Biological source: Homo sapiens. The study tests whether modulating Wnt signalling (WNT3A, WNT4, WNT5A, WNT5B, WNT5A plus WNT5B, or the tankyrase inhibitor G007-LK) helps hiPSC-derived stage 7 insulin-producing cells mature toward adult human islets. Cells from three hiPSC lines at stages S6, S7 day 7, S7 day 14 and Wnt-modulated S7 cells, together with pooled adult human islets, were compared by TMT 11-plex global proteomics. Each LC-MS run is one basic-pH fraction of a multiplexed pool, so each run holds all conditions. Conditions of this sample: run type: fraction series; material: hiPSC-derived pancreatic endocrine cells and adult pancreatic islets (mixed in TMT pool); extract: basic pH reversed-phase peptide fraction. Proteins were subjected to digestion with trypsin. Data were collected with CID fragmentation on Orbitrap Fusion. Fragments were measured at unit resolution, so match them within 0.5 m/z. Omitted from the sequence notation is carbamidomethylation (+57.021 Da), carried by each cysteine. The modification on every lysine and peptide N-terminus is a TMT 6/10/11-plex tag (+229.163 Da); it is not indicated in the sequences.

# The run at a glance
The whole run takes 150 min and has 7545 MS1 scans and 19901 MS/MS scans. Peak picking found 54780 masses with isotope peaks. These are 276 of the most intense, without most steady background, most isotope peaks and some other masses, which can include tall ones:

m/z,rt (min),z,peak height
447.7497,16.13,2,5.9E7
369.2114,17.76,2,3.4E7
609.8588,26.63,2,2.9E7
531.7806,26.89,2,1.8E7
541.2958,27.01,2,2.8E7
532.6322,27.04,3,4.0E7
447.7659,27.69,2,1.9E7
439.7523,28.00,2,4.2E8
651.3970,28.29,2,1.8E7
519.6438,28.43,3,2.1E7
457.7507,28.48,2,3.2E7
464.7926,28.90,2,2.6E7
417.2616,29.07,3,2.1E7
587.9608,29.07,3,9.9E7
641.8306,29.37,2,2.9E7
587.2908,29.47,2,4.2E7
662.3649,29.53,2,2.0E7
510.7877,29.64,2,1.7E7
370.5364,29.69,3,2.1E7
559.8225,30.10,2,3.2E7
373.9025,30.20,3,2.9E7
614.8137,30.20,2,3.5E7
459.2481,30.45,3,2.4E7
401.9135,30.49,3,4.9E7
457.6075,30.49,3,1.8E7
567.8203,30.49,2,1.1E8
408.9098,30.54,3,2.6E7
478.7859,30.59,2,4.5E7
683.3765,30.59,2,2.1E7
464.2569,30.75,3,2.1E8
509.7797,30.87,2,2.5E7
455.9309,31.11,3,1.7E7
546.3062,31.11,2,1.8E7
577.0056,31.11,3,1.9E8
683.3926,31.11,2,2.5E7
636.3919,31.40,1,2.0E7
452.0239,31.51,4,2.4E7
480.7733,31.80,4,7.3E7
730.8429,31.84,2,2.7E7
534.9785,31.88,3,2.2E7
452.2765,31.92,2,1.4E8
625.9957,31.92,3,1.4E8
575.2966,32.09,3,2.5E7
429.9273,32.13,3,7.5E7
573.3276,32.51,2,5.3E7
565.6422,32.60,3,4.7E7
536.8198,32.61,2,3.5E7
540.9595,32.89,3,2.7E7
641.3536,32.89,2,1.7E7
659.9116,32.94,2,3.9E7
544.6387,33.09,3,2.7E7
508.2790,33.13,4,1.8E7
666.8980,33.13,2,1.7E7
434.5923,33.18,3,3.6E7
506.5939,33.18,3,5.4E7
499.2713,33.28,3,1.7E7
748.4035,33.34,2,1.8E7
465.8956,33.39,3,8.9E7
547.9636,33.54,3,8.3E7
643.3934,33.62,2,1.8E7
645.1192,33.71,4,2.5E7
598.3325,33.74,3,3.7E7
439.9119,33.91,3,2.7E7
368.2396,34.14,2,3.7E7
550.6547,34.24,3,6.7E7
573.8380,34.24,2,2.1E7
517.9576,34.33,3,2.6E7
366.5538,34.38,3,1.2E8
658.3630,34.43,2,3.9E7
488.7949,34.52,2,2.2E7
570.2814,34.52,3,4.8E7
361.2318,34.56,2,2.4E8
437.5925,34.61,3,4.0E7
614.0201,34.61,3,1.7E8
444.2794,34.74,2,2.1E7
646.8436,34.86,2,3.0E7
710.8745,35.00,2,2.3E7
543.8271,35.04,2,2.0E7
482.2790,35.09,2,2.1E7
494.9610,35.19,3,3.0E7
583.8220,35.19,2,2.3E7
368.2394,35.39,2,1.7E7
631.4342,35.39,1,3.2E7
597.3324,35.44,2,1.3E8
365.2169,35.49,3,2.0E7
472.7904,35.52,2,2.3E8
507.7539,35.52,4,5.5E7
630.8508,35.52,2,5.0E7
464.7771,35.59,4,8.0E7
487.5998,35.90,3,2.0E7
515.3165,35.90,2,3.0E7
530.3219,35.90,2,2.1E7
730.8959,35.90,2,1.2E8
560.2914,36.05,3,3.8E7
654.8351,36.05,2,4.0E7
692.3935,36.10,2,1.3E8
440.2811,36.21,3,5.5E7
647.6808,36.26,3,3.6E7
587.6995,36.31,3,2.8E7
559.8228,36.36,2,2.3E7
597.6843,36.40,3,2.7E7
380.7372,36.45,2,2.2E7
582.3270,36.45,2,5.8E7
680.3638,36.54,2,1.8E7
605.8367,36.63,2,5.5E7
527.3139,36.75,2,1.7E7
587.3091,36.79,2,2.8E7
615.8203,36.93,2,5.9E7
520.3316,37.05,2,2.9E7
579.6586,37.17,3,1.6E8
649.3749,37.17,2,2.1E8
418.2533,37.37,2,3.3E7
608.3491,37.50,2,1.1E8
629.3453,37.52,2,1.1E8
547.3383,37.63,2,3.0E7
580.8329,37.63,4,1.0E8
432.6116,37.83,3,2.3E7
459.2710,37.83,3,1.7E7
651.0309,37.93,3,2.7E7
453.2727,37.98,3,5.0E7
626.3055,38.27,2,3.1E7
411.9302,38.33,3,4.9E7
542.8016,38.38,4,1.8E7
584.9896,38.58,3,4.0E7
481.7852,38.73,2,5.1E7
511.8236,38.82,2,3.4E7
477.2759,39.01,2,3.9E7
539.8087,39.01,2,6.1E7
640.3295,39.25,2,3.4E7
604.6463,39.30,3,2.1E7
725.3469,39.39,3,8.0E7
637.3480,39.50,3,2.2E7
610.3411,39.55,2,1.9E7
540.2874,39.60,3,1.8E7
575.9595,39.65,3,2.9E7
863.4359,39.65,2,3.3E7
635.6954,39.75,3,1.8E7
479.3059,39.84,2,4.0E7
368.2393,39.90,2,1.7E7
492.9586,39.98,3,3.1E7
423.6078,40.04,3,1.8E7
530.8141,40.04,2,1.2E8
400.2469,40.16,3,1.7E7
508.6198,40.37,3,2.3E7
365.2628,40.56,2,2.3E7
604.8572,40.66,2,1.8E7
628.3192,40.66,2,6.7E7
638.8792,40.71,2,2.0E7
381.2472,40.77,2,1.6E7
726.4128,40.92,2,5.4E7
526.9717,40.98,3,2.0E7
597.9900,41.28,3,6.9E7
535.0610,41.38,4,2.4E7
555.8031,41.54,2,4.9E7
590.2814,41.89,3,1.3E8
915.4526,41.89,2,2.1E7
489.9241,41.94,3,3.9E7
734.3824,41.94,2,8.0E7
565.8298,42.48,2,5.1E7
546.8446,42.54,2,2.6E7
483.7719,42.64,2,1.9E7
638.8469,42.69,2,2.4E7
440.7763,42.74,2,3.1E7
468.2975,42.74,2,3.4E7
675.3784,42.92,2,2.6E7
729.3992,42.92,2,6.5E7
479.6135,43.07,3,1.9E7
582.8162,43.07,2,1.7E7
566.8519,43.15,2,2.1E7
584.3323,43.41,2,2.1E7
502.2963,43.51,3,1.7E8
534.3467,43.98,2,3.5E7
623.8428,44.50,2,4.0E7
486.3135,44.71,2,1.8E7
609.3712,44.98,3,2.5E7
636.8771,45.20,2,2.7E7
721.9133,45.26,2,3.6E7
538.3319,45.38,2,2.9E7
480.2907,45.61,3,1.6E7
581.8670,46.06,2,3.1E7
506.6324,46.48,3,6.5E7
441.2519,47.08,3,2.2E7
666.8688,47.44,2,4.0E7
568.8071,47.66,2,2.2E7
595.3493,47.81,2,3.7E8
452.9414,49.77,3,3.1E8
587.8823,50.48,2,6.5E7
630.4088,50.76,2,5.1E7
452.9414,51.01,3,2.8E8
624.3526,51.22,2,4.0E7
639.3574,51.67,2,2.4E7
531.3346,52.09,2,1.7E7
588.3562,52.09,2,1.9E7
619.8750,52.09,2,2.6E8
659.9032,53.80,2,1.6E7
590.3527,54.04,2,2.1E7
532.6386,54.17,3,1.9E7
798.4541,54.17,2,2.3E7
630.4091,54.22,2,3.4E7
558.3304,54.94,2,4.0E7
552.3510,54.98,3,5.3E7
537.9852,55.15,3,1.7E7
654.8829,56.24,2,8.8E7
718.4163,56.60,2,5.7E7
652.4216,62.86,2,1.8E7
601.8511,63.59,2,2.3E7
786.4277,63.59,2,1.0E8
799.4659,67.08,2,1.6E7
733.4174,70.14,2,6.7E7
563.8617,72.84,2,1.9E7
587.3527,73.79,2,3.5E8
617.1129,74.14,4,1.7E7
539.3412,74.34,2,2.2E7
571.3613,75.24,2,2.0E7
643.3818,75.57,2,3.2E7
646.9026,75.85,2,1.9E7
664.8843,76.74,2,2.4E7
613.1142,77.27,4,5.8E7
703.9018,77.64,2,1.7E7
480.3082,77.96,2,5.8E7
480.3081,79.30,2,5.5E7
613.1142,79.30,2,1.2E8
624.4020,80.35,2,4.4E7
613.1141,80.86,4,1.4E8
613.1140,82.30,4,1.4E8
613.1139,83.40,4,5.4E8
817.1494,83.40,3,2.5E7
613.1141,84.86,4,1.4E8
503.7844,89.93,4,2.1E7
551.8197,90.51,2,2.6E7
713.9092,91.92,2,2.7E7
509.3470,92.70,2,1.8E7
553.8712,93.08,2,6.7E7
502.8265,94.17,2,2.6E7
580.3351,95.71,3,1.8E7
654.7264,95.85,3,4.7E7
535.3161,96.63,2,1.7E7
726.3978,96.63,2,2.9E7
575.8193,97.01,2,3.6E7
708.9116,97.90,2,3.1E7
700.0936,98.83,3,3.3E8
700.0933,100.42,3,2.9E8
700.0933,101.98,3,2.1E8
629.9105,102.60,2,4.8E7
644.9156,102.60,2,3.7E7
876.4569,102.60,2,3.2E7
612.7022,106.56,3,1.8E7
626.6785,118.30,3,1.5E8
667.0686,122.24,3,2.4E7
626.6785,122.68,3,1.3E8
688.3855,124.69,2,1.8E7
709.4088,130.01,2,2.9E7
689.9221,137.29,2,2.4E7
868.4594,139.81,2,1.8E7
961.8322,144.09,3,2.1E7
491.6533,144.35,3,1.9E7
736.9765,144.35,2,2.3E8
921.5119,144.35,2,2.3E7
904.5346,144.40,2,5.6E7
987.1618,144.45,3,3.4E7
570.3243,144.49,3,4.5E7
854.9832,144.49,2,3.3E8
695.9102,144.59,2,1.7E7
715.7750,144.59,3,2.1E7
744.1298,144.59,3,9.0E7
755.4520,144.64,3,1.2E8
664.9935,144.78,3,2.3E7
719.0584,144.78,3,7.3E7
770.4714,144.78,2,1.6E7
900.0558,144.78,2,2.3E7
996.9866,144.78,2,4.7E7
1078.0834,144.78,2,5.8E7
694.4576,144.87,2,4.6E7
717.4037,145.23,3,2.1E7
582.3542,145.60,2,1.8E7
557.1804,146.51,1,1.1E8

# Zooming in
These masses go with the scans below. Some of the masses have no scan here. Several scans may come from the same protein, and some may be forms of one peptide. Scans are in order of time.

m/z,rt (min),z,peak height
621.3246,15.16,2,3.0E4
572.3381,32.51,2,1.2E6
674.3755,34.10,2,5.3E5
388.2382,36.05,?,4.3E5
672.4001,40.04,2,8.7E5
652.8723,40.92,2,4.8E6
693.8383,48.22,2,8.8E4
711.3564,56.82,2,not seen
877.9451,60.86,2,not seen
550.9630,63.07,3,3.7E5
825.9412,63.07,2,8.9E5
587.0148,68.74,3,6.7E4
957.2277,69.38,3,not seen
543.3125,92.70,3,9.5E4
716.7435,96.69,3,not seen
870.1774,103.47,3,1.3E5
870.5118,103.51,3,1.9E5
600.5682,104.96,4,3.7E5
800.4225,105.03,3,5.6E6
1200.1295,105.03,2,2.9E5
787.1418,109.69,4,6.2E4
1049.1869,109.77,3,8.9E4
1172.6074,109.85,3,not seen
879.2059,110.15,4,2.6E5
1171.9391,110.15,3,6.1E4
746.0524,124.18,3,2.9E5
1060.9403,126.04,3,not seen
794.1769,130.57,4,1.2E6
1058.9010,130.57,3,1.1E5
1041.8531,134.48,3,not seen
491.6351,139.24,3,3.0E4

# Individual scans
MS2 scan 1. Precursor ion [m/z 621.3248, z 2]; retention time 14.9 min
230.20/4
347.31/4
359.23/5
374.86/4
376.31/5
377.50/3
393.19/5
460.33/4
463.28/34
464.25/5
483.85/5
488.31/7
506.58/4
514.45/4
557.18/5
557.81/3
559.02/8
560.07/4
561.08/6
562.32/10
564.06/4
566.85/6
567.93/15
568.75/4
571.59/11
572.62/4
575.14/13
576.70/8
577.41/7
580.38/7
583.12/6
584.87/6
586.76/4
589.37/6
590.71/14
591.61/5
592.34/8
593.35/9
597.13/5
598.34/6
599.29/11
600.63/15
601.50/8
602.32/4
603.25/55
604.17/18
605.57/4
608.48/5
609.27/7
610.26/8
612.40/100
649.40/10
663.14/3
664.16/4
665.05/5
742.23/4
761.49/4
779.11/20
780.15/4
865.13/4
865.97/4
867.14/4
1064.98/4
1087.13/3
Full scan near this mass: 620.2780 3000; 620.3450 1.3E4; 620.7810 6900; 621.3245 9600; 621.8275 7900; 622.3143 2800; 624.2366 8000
Ion assignments:
y1	376.31
y2	463.28
y3	592.34
y4	649.40
b2	464.25
b3	593.35
y1-NH3	359.23
b3-H2O	575.14
prec-H2O 2+	612.40
ID: M[Oxidation]SEGESK, 0.99
From: RING finger protein 222 (RNF222, A6NCQ9)

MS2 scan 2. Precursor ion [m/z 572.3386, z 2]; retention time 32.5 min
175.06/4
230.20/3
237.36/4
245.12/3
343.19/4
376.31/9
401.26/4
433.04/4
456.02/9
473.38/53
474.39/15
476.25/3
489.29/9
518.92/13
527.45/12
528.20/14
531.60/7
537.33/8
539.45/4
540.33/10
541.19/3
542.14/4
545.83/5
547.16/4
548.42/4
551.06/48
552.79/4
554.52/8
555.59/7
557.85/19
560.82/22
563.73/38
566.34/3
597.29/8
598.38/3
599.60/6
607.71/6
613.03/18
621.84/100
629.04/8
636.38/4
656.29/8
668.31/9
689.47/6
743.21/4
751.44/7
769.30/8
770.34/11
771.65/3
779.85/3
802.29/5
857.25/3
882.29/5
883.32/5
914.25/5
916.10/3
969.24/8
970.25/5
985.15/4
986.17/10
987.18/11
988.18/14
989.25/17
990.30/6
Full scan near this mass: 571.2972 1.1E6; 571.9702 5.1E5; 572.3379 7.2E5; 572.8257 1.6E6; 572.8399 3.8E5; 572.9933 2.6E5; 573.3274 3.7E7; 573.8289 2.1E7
Ion assignments:
y1	175.06
y4	476.25
b3	401.26
b5	597.29
b6	668.31
b7	769.30
y2-NH3	245.12
b7-H2O	751.44
prec-H2O 2+	563.73
b5 iso1	598.38
ID: GGGPVATLSR, 0.90
From: Splicing regulator ARVCF (ARVCF, O00192)

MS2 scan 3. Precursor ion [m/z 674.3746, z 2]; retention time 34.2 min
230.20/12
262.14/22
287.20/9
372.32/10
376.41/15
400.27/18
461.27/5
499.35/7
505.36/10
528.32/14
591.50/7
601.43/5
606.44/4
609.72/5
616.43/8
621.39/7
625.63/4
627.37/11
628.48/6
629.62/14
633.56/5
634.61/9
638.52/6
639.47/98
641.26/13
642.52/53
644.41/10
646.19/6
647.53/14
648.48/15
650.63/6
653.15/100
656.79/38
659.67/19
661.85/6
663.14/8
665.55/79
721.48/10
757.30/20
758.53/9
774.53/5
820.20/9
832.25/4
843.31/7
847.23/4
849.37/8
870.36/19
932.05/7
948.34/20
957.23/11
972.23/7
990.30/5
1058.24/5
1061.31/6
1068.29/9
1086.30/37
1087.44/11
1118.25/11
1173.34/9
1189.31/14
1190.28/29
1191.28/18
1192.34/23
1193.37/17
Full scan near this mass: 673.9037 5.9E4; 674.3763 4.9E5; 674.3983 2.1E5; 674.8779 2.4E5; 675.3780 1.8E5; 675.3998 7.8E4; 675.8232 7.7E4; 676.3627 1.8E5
Ion assignments:
y2	262.14
y7	820.20
y8	948.34
y9	1061.31
b1	287.20
b2	400.27
b3	528.32
b5	757.30
b6	870.36
b8	1086.30
y4-NH3	461.27
a2	372.32
a4	601.43
prec-H2O 2+	665.55
b8 iso1	1087.44
ID: GLQTQLSESR, 0.99
From: EVI5-like protein (EVI5L, Q96CN4)

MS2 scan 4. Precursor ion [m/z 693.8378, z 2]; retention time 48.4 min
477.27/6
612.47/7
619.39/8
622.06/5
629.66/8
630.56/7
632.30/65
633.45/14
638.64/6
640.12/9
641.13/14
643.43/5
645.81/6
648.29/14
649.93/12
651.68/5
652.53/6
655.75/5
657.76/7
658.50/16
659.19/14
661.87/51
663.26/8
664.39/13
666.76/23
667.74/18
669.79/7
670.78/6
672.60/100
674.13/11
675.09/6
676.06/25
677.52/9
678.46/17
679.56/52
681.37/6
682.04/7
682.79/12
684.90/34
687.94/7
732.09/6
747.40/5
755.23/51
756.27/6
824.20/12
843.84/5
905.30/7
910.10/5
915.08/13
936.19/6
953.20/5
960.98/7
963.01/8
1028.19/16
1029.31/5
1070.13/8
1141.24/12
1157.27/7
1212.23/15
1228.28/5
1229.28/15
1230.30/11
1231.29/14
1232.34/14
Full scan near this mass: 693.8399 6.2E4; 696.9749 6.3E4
Ion assignments:
y5	632.30
y7	910.10
y8	1070.13
b3	640.12
b4	755.23
b5	915.08
b6	1028.19
b7	1141.24
b8	1212.23
b3-H2O	622.06
prec-H2O 2+	684.90
y5 iso1	633.45
b4 iso1	756.27
b6 iso1	1029.31
ID: SCYDCILAR, 0.99
From: Semaphorin-4G (SEMA4G, Q9NTN9)

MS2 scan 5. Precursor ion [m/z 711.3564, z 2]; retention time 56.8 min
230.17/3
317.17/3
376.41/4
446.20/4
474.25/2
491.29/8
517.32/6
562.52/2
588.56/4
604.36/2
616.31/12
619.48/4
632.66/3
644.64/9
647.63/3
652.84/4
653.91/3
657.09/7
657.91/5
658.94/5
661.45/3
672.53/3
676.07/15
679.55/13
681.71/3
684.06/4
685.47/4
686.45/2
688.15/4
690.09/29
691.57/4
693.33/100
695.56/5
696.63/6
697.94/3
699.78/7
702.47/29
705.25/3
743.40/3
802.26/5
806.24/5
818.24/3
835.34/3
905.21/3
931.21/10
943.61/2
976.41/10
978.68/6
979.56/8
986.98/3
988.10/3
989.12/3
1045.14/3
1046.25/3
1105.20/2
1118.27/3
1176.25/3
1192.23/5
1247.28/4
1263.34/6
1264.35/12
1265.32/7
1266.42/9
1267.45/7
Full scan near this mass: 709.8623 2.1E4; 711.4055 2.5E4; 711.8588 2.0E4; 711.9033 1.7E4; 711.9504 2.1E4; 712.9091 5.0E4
Ion assignments:
y4	491.29
y6	806.24
y8	976.41
b1	317.17
b2	446.20
b3	517.32
b4	616.31
b5	802.26
b6	931.21
y4-NH3	474.25
prec-H2O 2+	702.47
ID: SEAVWENMAR, 0.99
From: Intraflagellar transport protein 140 homolog (IFT140, Q96RY7)

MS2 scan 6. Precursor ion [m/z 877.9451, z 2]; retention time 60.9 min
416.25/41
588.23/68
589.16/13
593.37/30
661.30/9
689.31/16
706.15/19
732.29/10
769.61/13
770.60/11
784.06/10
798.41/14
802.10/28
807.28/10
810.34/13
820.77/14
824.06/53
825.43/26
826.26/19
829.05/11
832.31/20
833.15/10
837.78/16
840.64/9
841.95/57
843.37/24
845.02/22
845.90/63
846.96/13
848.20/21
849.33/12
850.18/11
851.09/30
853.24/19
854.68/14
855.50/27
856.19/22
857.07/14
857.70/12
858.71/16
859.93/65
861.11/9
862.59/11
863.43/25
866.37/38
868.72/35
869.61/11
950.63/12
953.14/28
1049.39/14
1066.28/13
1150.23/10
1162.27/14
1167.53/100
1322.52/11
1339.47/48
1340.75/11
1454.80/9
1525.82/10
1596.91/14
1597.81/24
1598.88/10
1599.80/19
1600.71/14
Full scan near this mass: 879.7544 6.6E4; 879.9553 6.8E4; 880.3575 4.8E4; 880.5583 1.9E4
Ion assignments:
y3	593.37
y4	706.15
y5	866.37
y7	1066.28
y8	1167.53
y10	1339.47
y11	1454.80
b2	416.25
b4	588.23
b5	689.31
b8	1049.39
b10	1322.52
a5	661.30
prec-H2O 2+	868.72
b4 iso1	589.16
ID: ADGDTLSCICGK, 0.99
From: Inositol 1,4,5-trisphosphate receptor-interacting protein (ITPRIP, Q8IWB1)

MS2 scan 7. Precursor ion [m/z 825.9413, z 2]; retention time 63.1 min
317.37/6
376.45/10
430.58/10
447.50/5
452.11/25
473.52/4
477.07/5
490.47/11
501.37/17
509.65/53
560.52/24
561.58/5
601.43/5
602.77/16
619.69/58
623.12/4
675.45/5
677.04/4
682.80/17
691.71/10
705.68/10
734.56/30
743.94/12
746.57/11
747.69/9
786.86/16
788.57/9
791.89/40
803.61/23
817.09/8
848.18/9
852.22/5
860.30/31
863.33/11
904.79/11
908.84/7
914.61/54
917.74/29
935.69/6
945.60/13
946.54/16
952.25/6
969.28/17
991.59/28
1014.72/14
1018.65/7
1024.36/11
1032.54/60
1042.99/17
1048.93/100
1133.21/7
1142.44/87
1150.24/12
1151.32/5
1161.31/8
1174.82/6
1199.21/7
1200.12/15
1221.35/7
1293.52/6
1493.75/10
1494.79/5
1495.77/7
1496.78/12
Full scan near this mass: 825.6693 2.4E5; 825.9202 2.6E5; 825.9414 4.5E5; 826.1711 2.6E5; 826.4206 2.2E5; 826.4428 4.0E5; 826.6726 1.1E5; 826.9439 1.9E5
Ion assignments:
y1	376.45
y2	490.47
y3	619.69
y4	734.56
b1	317.37
b2	430.58
b3	501.37
b5	788.57
b6	917.74
b7	1032.54
y3-H2O	601.43
b7-H2O	1014.72
prec-H2O 2+	817.09
ID: SLATWEN[Deamidated]ENK, 0.99
From: Cellular retinoic acid-binding protein 1 (CRABP1, P29762)

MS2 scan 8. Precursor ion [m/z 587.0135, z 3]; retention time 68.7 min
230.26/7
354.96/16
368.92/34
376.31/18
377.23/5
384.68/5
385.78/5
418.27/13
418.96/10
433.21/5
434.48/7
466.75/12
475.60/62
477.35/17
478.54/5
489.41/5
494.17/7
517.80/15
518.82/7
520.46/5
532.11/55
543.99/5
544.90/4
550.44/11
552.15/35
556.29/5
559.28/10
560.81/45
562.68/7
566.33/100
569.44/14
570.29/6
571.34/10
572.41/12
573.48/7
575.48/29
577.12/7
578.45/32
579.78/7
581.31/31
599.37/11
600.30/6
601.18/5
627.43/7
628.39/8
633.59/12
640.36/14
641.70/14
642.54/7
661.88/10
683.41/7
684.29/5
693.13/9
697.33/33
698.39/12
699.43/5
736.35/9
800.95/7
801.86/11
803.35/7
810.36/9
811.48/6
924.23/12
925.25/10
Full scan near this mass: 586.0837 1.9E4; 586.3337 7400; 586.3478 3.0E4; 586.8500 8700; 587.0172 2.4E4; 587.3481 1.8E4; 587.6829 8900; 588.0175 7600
Ion assignments:
y1	376.31
y2	477.35
y3	640.36
y4	697.33
y5	810.36
b4	599.37
b5	736.35
b5 2+	368.92
b6 2+	418.27
b7 2+	475.60
b8 2+	532.11
b9 2+	560.81
b10 2+	641.70
b11-H2O 2+	683.41
a4	571.34
b7-NH3 2+ or b7-H2O 2+	466.75
y1 iso1	377.23
y2 iso1	478.54
b4 iso1	600.30
y4 iso1	698.39
ID: AINAHVNLGYTK, 0.99
From: Protein NipSnap homolog 3B (NIPSNAP3B, Q9BS92)

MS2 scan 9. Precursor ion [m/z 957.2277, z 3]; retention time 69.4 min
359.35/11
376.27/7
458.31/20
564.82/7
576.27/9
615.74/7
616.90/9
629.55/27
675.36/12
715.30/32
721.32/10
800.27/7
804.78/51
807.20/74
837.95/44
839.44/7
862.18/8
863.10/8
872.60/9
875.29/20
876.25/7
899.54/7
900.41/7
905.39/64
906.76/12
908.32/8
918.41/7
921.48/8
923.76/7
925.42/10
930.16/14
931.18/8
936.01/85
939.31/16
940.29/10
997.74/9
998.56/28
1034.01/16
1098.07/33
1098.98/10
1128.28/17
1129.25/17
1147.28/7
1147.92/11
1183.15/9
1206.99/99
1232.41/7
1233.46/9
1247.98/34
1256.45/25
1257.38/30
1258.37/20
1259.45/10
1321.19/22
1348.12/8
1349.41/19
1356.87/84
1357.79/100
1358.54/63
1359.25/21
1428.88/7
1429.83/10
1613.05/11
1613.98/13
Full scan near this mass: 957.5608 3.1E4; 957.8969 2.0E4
Ion assignments:
y1	376.27
y3	576.27
y4	675.36
y6	875.29
y7	1232.41
y7 2+	616.90
y9	1428.88
y9 2+	715.30
y11 2+	807.20
y13 2+	936.01
y16 2+	1206.99
y16 3+	804.78
y17 2+	1256.45
y17 3+	837.95
b2	458.31
b6	1128.28
b6 2+	564.82
b7	1257.38
b7 2+	629.55
b9 2+	721.32
b12 2+	998.56
b13 2+	1034.01
b14 2+	1098.07
b15 2+	1147.92
b16 2+	1183.15
b17 2+	1247.98
y6 iso1	876.25
b7 iso1	1258.37
ID: EVPSKEEPSPVKAEVAEK, 0.99
From: Microtubule-associated protein 1B (MAP1B, P46821)

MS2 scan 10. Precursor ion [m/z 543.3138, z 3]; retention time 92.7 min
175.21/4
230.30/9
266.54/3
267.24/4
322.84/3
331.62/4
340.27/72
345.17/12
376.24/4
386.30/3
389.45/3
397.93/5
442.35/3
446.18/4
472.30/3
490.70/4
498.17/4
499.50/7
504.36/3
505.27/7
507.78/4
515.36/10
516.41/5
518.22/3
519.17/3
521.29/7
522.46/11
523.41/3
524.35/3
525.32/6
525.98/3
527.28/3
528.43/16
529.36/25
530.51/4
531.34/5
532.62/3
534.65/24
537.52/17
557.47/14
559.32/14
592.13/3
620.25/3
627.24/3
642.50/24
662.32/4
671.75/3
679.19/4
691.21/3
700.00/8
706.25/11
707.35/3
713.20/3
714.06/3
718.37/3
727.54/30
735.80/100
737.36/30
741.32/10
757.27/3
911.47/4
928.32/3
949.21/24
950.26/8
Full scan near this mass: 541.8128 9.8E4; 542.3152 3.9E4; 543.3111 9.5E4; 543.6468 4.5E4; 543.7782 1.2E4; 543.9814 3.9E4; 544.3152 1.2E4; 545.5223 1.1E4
Ion assignments:
y3 2+	340.27
y8 2+	642.50
b1	345.17
b2	446.18
b3	559.32
b4	706.25
b6	949.21
b8 2+	727.54
y2-NH3	515.36
a3	531.34
prec-H2O 3+	537.52
b4 iso1	707.35
b6 iso1	950.26
ID: DTLFQDFKR, 0.80
From: Unconventional myosin-Id (MYO1D, O94832), if the peptide is right

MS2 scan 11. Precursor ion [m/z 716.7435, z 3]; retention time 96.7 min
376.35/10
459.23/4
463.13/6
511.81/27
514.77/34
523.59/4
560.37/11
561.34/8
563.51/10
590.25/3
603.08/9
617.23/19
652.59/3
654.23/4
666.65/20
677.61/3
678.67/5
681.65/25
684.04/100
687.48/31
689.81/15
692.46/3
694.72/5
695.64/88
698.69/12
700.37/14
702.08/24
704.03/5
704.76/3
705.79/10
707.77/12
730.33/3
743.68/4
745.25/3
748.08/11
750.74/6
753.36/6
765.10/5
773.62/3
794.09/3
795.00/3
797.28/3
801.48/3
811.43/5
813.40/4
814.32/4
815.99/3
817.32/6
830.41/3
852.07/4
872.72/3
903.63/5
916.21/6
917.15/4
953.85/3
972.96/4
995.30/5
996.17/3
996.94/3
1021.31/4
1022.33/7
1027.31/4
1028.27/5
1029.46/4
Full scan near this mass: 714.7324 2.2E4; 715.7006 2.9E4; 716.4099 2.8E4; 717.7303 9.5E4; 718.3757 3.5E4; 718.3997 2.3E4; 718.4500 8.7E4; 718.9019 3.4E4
Ion assignments:
y1	376.35
y3	654.23
y4	817.32
y7 2+	563.51
b5	811.43
b7 2+	511.81
b8 2+	560.37
b9 2+	617.23
b10 2+	666.65
b11 2+	748.08
b12 2+	813.40
ID: RTPVQPNPIVYMM[Oxidation]K, 0.85 or RTPVQPNPIVYM[Oxidation]MK, 0.10
The peaks do not settle the modification site.
From: NADH dehydrogenase [ubiquinone] 1 beta subcomplex subunit 10 (NDUFB10, O96000)

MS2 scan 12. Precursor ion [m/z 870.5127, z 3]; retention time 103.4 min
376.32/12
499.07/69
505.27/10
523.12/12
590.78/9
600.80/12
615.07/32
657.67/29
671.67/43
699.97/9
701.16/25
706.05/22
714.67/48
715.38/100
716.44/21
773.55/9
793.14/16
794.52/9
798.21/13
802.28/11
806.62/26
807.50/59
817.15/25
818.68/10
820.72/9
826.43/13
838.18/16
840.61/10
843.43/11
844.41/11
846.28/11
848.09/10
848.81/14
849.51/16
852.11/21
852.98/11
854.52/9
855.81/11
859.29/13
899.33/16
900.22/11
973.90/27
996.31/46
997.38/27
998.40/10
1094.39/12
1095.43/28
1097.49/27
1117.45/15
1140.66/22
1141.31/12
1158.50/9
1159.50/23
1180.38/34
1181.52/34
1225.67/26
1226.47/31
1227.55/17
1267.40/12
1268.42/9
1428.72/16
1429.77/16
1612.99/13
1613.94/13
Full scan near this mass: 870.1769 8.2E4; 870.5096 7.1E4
Ion assignments:
y2	505.27
y4	715.38
y5	802.28
y6	899.33
y7	996.31
y7 2+	499.07
y9	1180.38
y9 2+	590.78
y10	1267.40
y14 2+	826.43
y17 2+	1097.49
y18 2+	1140.66
b7	1141.31
b8 2+	615.07
b9 2+	671.67
b10	1428.72
b10 2+	714.67
b12 2+	806.62
b13 2+	855.81
b18 2+	1117.45
b13-H2O 2+	846.28
y4 iso1	716.44
y6 iso1	900.22
y7 iso1	997.38
y10 iso1	1268.42
b10 iso1	1429.77
ID: VSPSKSPSLSPSPPSPLEK picked at isotope +1, 0.99
From: Microtubule-associated protein 1B (MAP1B, P46821)

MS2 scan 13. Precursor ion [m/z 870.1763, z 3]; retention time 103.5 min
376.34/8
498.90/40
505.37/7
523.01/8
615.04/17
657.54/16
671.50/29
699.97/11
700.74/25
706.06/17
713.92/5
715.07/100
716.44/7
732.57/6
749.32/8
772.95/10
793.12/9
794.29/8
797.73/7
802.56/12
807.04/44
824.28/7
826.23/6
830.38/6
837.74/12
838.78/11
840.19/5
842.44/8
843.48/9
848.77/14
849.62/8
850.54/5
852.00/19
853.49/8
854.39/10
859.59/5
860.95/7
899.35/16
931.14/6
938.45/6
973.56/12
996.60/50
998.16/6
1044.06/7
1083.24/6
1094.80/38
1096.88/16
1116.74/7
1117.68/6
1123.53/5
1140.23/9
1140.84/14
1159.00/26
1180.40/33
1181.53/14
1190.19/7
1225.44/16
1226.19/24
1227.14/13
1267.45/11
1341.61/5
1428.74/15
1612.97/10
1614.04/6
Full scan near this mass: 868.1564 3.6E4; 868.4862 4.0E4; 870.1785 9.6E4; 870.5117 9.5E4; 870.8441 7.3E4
Ion assignments:
y1	376.34
y2	505.37
y5	802.56
y6	899.35
y7	996.60
y7 2+	498.90
y9	1180.40
y10	1267.45
y14 2+	826.23
y17 2+	1096.88
y18 2+	1140.84
b8 2+	615.04
b9	1341.61
b9 2+	671.50
b10	1428.74
b10 2+	715.07
b12	1612.97
b12 2+	807.04
b7-H2O	1123.53
b10-H2O 2+	706.06
b15-H2O 2+	938.45
y9 iso1	1181.53
b12 iso1	1614.04
ID: VSPSKSPSLSPSPPSPLEK, 0.99
From: Microtubule-associated protein 1B (MAP1B, P46821)

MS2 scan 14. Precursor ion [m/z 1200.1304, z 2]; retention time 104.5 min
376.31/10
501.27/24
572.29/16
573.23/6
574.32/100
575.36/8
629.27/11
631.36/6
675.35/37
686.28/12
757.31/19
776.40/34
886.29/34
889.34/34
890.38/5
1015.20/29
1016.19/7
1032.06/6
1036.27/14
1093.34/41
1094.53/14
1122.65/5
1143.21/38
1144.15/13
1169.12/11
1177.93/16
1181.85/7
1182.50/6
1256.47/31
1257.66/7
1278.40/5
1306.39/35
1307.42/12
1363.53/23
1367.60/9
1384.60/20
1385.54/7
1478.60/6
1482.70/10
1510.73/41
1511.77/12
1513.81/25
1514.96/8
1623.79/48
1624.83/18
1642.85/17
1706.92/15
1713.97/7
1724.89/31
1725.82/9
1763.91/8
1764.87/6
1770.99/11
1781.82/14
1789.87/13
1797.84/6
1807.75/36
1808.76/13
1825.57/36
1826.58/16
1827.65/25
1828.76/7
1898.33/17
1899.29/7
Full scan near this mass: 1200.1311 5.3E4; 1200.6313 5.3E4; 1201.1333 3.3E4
Ion assignments:
y1	376.31
y3	574.32
y4	675.35
y5	776.40
y6	889.34
y7	1036.27
y8	1093.34
y9	1256.47
y10	1384.60
y11	1513.81
y12	1642.85
y13	1713.97
y14	1770.99
y15	1827.65
b3	501.27
b4	572.29
b5	629.27
b6	686.28
b7	757.31
b8	886.29
b9	1015.20
b10	1143.21
b11	1306.39
b12	1363.53
b13	1510.73
b14	1623.79
b15	1724.89
b16	1825.57
y10-NH3	1367.60
b15-H2O	1706.92
b16-H2O	1807.75
a11	1278.40
a13	1482.70
a16	1797.84
b4 iso1	573.23
y3 iso1	575.36
y6 iso1	890.38
b9 iso1	1016.19
y8 iso1	1094.53
b10 iso1	1144.15
y9 iso1	1257.66
b11 iso1	1307.42
y10 iso1	1385.54
b13 iso1	1511.77
y11 iso1	1514.96
b14 iso1	1624.83
b15 iso1	1725.82
b16 iso1	1826.58
y15 iso1	1828.76
ID: AAEAGGAEEQYGFLTTPTK, 0.99
From: Microtubule-associated protein 1B (MAP1B, P46821)

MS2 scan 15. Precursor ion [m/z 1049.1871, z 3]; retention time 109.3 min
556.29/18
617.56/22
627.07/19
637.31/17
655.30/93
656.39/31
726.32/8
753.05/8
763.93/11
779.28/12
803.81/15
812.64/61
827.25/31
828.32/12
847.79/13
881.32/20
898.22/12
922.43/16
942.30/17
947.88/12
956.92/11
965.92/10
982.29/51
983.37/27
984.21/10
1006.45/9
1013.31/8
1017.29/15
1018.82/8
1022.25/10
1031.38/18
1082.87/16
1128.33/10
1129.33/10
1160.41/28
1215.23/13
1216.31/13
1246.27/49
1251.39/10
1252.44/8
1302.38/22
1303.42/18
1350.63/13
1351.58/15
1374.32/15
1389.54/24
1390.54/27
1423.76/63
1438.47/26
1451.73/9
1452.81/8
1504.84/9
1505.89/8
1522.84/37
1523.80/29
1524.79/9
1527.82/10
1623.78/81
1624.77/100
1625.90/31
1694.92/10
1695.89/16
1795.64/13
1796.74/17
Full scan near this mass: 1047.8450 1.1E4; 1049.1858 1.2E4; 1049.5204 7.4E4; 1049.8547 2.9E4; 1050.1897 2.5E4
Ion assignments:
y5	726.32
y6	827.25
y7	942.30
y8	1128.33
y9	1215.23
y10	1302.38
y11	1389.54
y12 2+	763.93
y13	1623.78
y13 2+	812.64
y14 2+	847.79
y15	1795.64
y15 2+	898.22
y16 2+	947.88
y19 2+	1082.87
y22 2+	1246.27
b4	556.29
b5	655.30
b7	881.32
b8	982.29
b12	1350.63
b13	1451.73
b14	1522.84
b17 2+	922.43
b18 2+	965.92
b21 2+	1160.41
b5-H2O	637.31
b14-H2O 2+	753.05
b18-H2O 2+	956.92
b5 iso1	656.39
y6 iso1	828.32
y10 iso1	1303.42
b13 iso1	1452.81
b14 iso1	1523.80
y13 iso1	1624.77
y15 iso1	1796.74
ID: APASVPETPTAVTAPHSSSWDTYYQPR, 0.99
From: Phosphatidylserine lipase ABHD16A (ABHD16A, O95870)

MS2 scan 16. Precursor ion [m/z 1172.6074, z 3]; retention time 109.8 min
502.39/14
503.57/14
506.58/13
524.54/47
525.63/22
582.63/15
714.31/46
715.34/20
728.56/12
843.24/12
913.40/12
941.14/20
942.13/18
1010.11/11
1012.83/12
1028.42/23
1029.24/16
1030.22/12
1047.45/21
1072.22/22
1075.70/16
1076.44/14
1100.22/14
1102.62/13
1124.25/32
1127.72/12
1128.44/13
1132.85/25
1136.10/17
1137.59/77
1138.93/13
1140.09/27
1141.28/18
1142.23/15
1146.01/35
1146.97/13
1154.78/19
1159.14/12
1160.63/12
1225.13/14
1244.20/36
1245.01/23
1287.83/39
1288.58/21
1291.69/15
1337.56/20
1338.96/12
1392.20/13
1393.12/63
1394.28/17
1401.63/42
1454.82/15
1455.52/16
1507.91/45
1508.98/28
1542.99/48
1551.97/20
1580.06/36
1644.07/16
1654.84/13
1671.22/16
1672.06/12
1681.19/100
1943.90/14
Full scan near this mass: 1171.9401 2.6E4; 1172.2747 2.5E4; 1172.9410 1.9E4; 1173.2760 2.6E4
Ion assignments:
y5	1047.45
y5 2+	524.54
y7	1291.69
y8	1454.82
y10	1654.84
y13	1943.90
y15 2+	1102.62
y16 2+	1146.01
y18 2+	1244.20
y19 2+	1287.83
y20 2+	1337.56
y21 2+	1401.63
b5	714.31
b8	1028.42
y21-H2O 2+	1392.20
b5 iso1	715.34
b8 iso1	1029.24
ID: QGSPDQVSPVSEMTSTSLYQ[Deamidated]DKQEGK picked at isotope +1, 0.60 or QGSPDQVSPVSEMTSTSLYQDKQ[Deamidated]EGK picked at isotope +1, 0.05
From: Microtubule-associated protein 1B (MAP1B, P46821), if the peptide is right

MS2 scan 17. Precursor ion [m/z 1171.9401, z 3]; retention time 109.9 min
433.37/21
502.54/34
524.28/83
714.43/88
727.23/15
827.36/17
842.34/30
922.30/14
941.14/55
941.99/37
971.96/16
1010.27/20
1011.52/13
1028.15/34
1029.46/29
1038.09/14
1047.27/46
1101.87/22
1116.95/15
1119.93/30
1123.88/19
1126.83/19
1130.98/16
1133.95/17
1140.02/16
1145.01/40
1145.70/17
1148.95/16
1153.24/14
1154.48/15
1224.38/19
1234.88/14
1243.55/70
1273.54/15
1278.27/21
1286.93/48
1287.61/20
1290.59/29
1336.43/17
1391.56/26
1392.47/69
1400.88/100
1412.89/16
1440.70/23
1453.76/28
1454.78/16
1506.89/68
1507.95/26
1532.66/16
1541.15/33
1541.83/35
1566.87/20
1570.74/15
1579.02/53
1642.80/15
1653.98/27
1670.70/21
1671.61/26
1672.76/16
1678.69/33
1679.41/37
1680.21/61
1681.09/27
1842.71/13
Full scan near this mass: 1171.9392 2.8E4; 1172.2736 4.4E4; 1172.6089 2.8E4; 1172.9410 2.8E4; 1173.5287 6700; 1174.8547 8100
Ion assignments:
y2	433.37
y5 2+	524.28
y7	1290.59
y8	1453.76
y9	1566.87
y10	1653.98
y10 2+	827.36
y13 2+	971.96
y15 2+	1101.87
y16 2+	1145.70
y18 2+	1243.55
y19 2+	1286.93
y20 2+	1336.43
y21 2+	1400.88
y23 2+	1506.89
y25 2+	1579.02
b5	714.43
b6	842.34
b10	1224.38
b12	1440.70
b22 2+	1412.89
b24 2+	1541.15
y19-H2O 2+	1278.27
b8-NH3	1011.52
b16-H2O	1842.71
y8 iso1	1454.78
ID: QGSPDQVSPVSEMTSTSLYQDKQEGK, 0.99
From: Microtubule-associated protein 1B (MAP1B, P46821)

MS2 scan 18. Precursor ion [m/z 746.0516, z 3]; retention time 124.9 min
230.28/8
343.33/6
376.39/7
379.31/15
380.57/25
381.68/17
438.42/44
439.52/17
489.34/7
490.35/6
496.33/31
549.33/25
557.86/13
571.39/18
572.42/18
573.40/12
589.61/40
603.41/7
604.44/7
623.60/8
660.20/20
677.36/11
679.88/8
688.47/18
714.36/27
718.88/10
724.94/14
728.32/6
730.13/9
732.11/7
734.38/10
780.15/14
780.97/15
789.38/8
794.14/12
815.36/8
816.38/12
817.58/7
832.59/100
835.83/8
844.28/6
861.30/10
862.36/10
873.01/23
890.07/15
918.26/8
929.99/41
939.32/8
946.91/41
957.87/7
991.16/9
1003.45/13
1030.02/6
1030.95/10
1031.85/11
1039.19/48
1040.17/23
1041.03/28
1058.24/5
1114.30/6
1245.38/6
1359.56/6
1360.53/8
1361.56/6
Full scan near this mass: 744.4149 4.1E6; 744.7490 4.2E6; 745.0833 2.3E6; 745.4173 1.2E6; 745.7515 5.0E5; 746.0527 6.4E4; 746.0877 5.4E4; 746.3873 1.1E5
Ion assignments:
y3	379.31
y5	549.33
y6	677.36
y9 2+	496.33
y12 2+	660.20
b3	589.61
b9 2+	557.86
b10 2+	623.60
b15 2+	873.01
b18 2+	1031.85
b3-H2O	571.39
ID: M[Oxidation]LVSGQGPVMENAQGLGFR, 0.99
From: Haloacid dehalogenase-like hydrolase domain-containing 5 (HDHD5, Q9BXW7)

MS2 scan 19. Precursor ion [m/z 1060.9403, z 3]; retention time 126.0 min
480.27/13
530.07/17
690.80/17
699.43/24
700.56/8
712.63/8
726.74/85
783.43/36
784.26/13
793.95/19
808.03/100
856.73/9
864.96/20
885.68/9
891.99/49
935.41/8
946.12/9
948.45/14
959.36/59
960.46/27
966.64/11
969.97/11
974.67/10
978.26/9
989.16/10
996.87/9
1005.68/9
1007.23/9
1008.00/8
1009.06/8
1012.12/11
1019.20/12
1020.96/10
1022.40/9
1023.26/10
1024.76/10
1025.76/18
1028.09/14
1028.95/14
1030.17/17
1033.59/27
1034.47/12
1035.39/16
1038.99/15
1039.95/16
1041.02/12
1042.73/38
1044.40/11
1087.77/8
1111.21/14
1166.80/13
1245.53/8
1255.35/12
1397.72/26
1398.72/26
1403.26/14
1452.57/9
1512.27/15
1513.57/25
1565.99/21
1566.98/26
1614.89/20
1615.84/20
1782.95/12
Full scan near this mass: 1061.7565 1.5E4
Ion assignments:
y4	959.36
y4 2+	480.27
y5 2+	530.07
y8	1397.72
y8 2+	699.43
y10	1565.99
y10 2+	783.43
y11 2+	864.96
y14 2+	1024.76
y15 3+	712.63
b4	948.45
b8 2+	690.80
b9 2+	726.74
b10	1614.89
b10 2+	808.03
b12	1782.95
b12 2+	891.99
b14 2+	996.87
b16 2+	1111.21
b19 2+	1403.26
b11 2+ or y11-NH3 2+	856.73
y4 iso1	960.46
y8 iso1	1398.72
y10 iso1	1566.98
b10 iso1	1615.84
ID: SNCKPSTFAYPAPLEVPKEK picked at isotope +1, 0.99
From: 26S proteasome non-ATPase regulatory subunit 1 (PSMD1, Q99460)

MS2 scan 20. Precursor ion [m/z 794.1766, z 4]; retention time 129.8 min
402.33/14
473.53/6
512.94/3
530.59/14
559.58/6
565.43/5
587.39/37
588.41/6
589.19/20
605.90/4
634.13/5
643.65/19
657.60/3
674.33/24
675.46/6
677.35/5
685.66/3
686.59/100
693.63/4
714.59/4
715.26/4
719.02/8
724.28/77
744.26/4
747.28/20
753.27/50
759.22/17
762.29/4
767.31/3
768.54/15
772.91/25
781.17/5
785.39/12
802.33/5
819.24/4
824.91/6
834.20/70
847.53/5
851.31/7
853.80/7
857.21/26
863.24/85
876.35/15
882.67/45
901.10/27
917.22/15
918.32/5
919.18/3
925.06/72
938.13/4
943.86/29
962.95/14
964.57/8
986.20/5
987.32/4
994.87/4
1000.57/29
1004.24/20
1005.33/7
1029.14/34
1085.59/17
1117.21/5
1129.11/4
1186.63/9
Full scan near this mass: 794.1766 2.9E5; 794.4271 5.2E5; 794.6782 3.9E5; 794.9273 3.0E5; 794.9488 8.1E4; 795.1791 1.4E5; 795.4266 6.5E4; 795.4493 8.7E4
Ion assignments:
y4	402.33
y7	587.39
y8	674.33
y9	802.33
y10	917.22
y11	1004.24
b6 2+	605.90
b9 2+	768.54
b11 2+	847.53
b13 2+	964.57
b13 3+	643.65
b14 2+	1029.14
b14 3+	686.59
b15 2+	1085.59
b15 3+	724.28
b16 2+	1129.11
b16 3+	753.27
b17 2+	1186.63
b18 3+	834.20
b19 3+	863.24
b21 3+	901.10
b22 3+	925.06
b23 3+	943.86
b24 3+	962.95
b25 3+	1000.57
y9-NH3 or b17-H2O 3+	785.39
y7 iso1	588.41
y8 iso1	675.46
y10 iso1	918.32
y11 iso1	1005.33
ID: EEIHKDLLVTGAYEISDQSGGAGGLR, 0.99
From: Transmembrane emp24 domain-containing protein 10 (TMED10, P49755)

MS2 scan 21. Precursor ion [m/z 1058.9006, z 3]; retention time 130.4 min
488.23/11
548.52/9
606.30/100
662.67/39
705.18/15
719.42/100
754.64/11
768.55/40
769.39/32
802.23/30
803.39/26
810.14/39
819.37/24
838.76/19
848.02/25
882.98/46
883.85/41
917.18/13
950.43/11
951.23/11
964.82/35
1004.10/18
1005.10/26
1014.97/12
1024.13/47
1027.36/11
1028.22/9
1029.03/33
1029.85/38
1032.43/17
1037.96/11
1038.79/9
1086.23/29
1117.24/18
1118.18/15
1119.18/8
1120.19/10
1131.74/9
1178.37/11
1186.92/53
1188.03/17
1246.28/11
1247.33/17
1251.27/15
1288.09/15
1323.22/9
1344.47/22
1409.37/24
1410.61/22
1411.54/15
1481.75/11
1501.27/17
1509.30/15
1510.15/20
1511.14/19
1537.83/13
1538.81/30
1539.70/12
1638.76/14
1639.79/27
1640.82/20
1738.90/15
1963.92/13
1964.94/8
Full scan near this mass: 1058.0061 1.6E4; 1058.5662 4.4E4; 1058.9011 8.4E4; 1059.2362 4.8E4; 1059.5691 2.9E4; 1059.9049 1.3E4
Ion assignments:
y9	802.23
y14 2+	705.18
y16	1537.83
y17	1638.76
y20	1963.92
b2	488.23
b5 2+	548.52
b6 2+	606.30
b7 2+	662.67
b8 2+	719.42
b9 2+	768.55
b12 2+	882.98
b13 2+	964.82
b14 2+	1029.03
b17 2+	1186.92
b16-H2O 2+	1120.19
y19-H2O 2+ or y10	917.18
y20 iso1	1964.94
ID: EEIHKDLLVTGAYEISDQSGGAGGLR picked at isotope +1, 0.35 or EEIHKDLLVTGAYEISDQ[Deamidated]SGGAGGLR, 0.05
The 1 Da shift has two readings: isotope or deamidation.
From: Transmembrane emp24 domain-containing protein 10 (TMED10, P49755), if the peptide is right

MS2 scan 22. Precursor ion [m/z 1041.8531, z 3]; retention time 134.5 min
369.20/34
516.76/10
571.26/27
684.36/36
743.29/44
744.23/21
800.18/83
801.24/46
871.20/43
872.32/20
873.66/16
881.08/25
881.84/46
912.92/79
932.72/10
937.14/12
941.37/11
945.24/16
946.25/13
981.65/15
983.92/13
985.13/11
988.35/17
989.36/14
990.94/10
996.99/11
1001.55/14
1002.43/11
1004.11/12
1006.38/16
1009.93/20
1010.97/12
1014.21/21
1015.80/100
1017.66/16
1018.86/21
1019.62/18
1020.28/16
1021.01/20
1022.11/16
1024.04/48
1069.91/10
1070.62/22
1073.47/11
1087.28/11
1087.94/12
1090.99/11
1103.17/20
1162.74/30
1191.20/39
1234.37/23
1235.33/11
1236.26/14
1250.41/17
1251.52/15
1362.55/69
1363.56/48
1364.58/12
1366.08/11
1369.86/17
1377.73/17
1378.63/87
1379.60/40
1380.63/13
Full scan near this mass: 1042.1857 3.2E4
Ion assignments:
y3	369.20
y7	743.29
y8	800.18
y9	871.20
y16 2+	873.66
b9	1250.41
b10	1378.63
b14 2+	941.37
b16 2+	1070.62
b18 2+	1162.74
b19 2+	1191.20
y5-H2O	571.26
y7 iso1	744.23
y8 iso1	801.24
y9 iso1	872.32
b9 iso1	1251.52
b10 iso1	1379.60
ID: M[Oxidation]LQTQNAAFQPNQYQMLAGPGGYPPR, 0.55 or MLQTQNAAFQPNQYQM[Oxidation]LAGPGGYPPR, 0.30
The peaks do not settle the modification site.
From: 5'-3' exoribonuclease 2 (XRN2, Q9H0D6)

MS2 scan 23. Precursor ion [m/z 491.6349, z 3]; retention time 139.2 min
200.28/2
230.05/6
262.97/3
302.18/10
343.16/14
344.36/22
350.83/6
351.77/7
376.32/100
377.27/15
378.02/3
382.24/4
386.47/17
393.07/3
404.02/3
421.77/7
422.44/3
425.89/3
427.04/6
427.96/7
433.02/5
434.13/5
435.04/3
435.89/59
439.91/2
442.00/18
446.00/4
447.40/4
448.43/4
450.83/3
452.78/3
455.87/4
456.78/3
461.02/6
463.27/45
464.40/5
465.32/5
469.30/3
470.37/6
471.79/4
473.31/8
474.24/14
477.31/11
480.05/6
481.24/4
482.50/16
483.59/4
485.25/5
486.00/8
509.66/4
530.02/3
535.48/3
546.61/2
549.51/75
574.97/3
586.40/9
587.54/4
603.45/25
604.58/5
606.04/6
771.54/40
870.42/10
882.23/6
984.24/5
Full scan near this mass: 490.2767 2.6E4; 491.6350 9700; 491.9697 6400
Ion assignments:
y1	376.32
y4 2+	351.77
b5	771.54
b5 2+	386.47
b8 2+	549.51
y3-NH3	586.40
b2-NH3	473.31
y3 2+ or b3 2+	302.18
y6 2+ or b6 2+	435.89
y3 or b3	603.45
b6 or y6	870.42
y1 iso1	377.27
y3-NH3 iso1	587.54
ID: MELPAVNLK, 0.98
From: Type-1 angiotensin II receptor-associated protein (AGTRAP, Q6RW13)

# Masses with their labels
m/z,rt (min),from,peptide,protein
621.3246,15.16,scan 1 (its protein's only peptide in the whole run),M[Oxidation]SEGESK,RNF222 (rests on one peptide)
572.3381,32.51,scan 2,GGGPVATLSR,ARVCF
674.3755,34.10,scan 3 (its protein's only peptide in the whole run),GLQTQLSESR,EVI5L (rests on one peptide)
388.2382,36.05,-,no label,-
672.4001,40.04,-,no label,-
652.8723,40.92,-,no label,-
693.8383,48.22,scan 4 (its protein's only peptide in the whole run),SCYDCILAR,SEMA4G (rests on one peptide)
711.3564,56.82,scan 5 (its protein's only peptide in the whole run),SEAVWENMAR,IFT140 (rests on one peptide)
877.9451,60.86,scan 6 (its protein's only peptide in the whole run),ADGDTLSCICGK,ITPRIP (rests on one peptide)
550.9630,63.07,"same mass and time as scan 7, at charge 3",SLATWEN[Deamidated]ENK,CRABP1
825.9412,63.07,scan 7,SLATWEN[Deamidated]ENK,CRABP1
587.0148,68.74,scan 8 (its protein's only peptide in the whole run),AINAHVNLGYTK,NIPSNAP3B (rests on one peptide)
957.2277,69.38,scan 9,EVPSKEEPSPVKAEVAEK,MAP1B
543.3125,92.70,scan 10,DTLFQDFKR (uncertain),"MYO1D, if the peptide is right"
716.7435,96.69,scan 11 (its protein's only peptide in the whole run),RTPVQPNPIVYMM[Oxidation]K (site uncertain),NDUFB10 (rests on one peptide)
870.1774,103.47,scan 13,VSPSKSPSLSPSPPSPLEK,MAP1B
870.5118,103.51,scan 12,VSPSKSPSLSPSPPSPLEK picked at isotope +1,MAP1B
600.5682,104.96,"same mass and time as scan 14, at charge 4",AAEAGGAEEQYGFLTTPTK,MAP1B
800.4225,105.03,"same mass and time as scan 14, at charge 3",AAEAGGAEEQYGFLTTPTK,MAP1B
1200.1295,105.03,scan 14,AAEAGGAEEQYGFLTTPTK,MAP1B
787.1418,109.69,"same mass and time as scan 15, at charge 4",APASVPETPTAVTAPHSSSWDTYYQPR,ABHD16A
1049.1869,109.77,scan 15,APASVPETPTAVTAPHSSSWDTYYQPR,ABHD16A
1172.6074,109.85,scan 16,QGSPDQVSPVSEMTSTSLYQ[Deamidated]DKQEGK picked at isotope +1 (uncertain),"MAP1B, if the peptide is right"
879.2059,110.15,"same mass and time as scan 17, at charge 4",QGSPDQVSPVSEMTSTSLYQDKQEGK,MAP1B
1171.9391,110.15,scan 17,QGSPDQVSPVSEMTSTSLYQDKQEGK,MAP1B
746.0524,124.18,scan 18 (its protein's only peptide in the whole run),M[Oxidation]LVSGQGPVMENAQGLGFR,HDHD5 (rests on one peptide)
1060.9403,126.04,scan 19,SNCKPSTFAYPAPLEVPKEK picked at isotope +1,PSMD1
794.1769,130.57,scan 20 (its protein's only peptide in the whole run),EEIHKDLLVTGAYEISDQSGGAGGLR,TMED10 (rests on one peptide)
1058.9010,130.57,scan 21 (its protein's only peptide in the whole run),EEIHKDLLVTGAYEISDQSGGAGGLR picked at isotope +1 (only a guess),"TMED10, if the peptide is right (rests on one peptide)"
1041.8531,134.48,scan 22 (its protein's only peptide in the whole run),M[Oxidation]LQTQNAAFQPNQYQMLAGPGGYPPR (site uncertain),XRN2 (rests on one peptide)
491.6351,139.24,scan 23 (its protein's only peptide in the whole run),MELPAVNLK,AGTRAP (rests on one peptide)

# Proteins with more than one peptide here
- Scans 9, 12, 13, 14 and 17: 4 peptides of Microtubule-associated protein 1B (MAP1B, P46821). These scans cover residues 606-623, 1052-1070, 1251-1269 and 1436-1461 of its 2468 residues. Scan 16 may belong here too.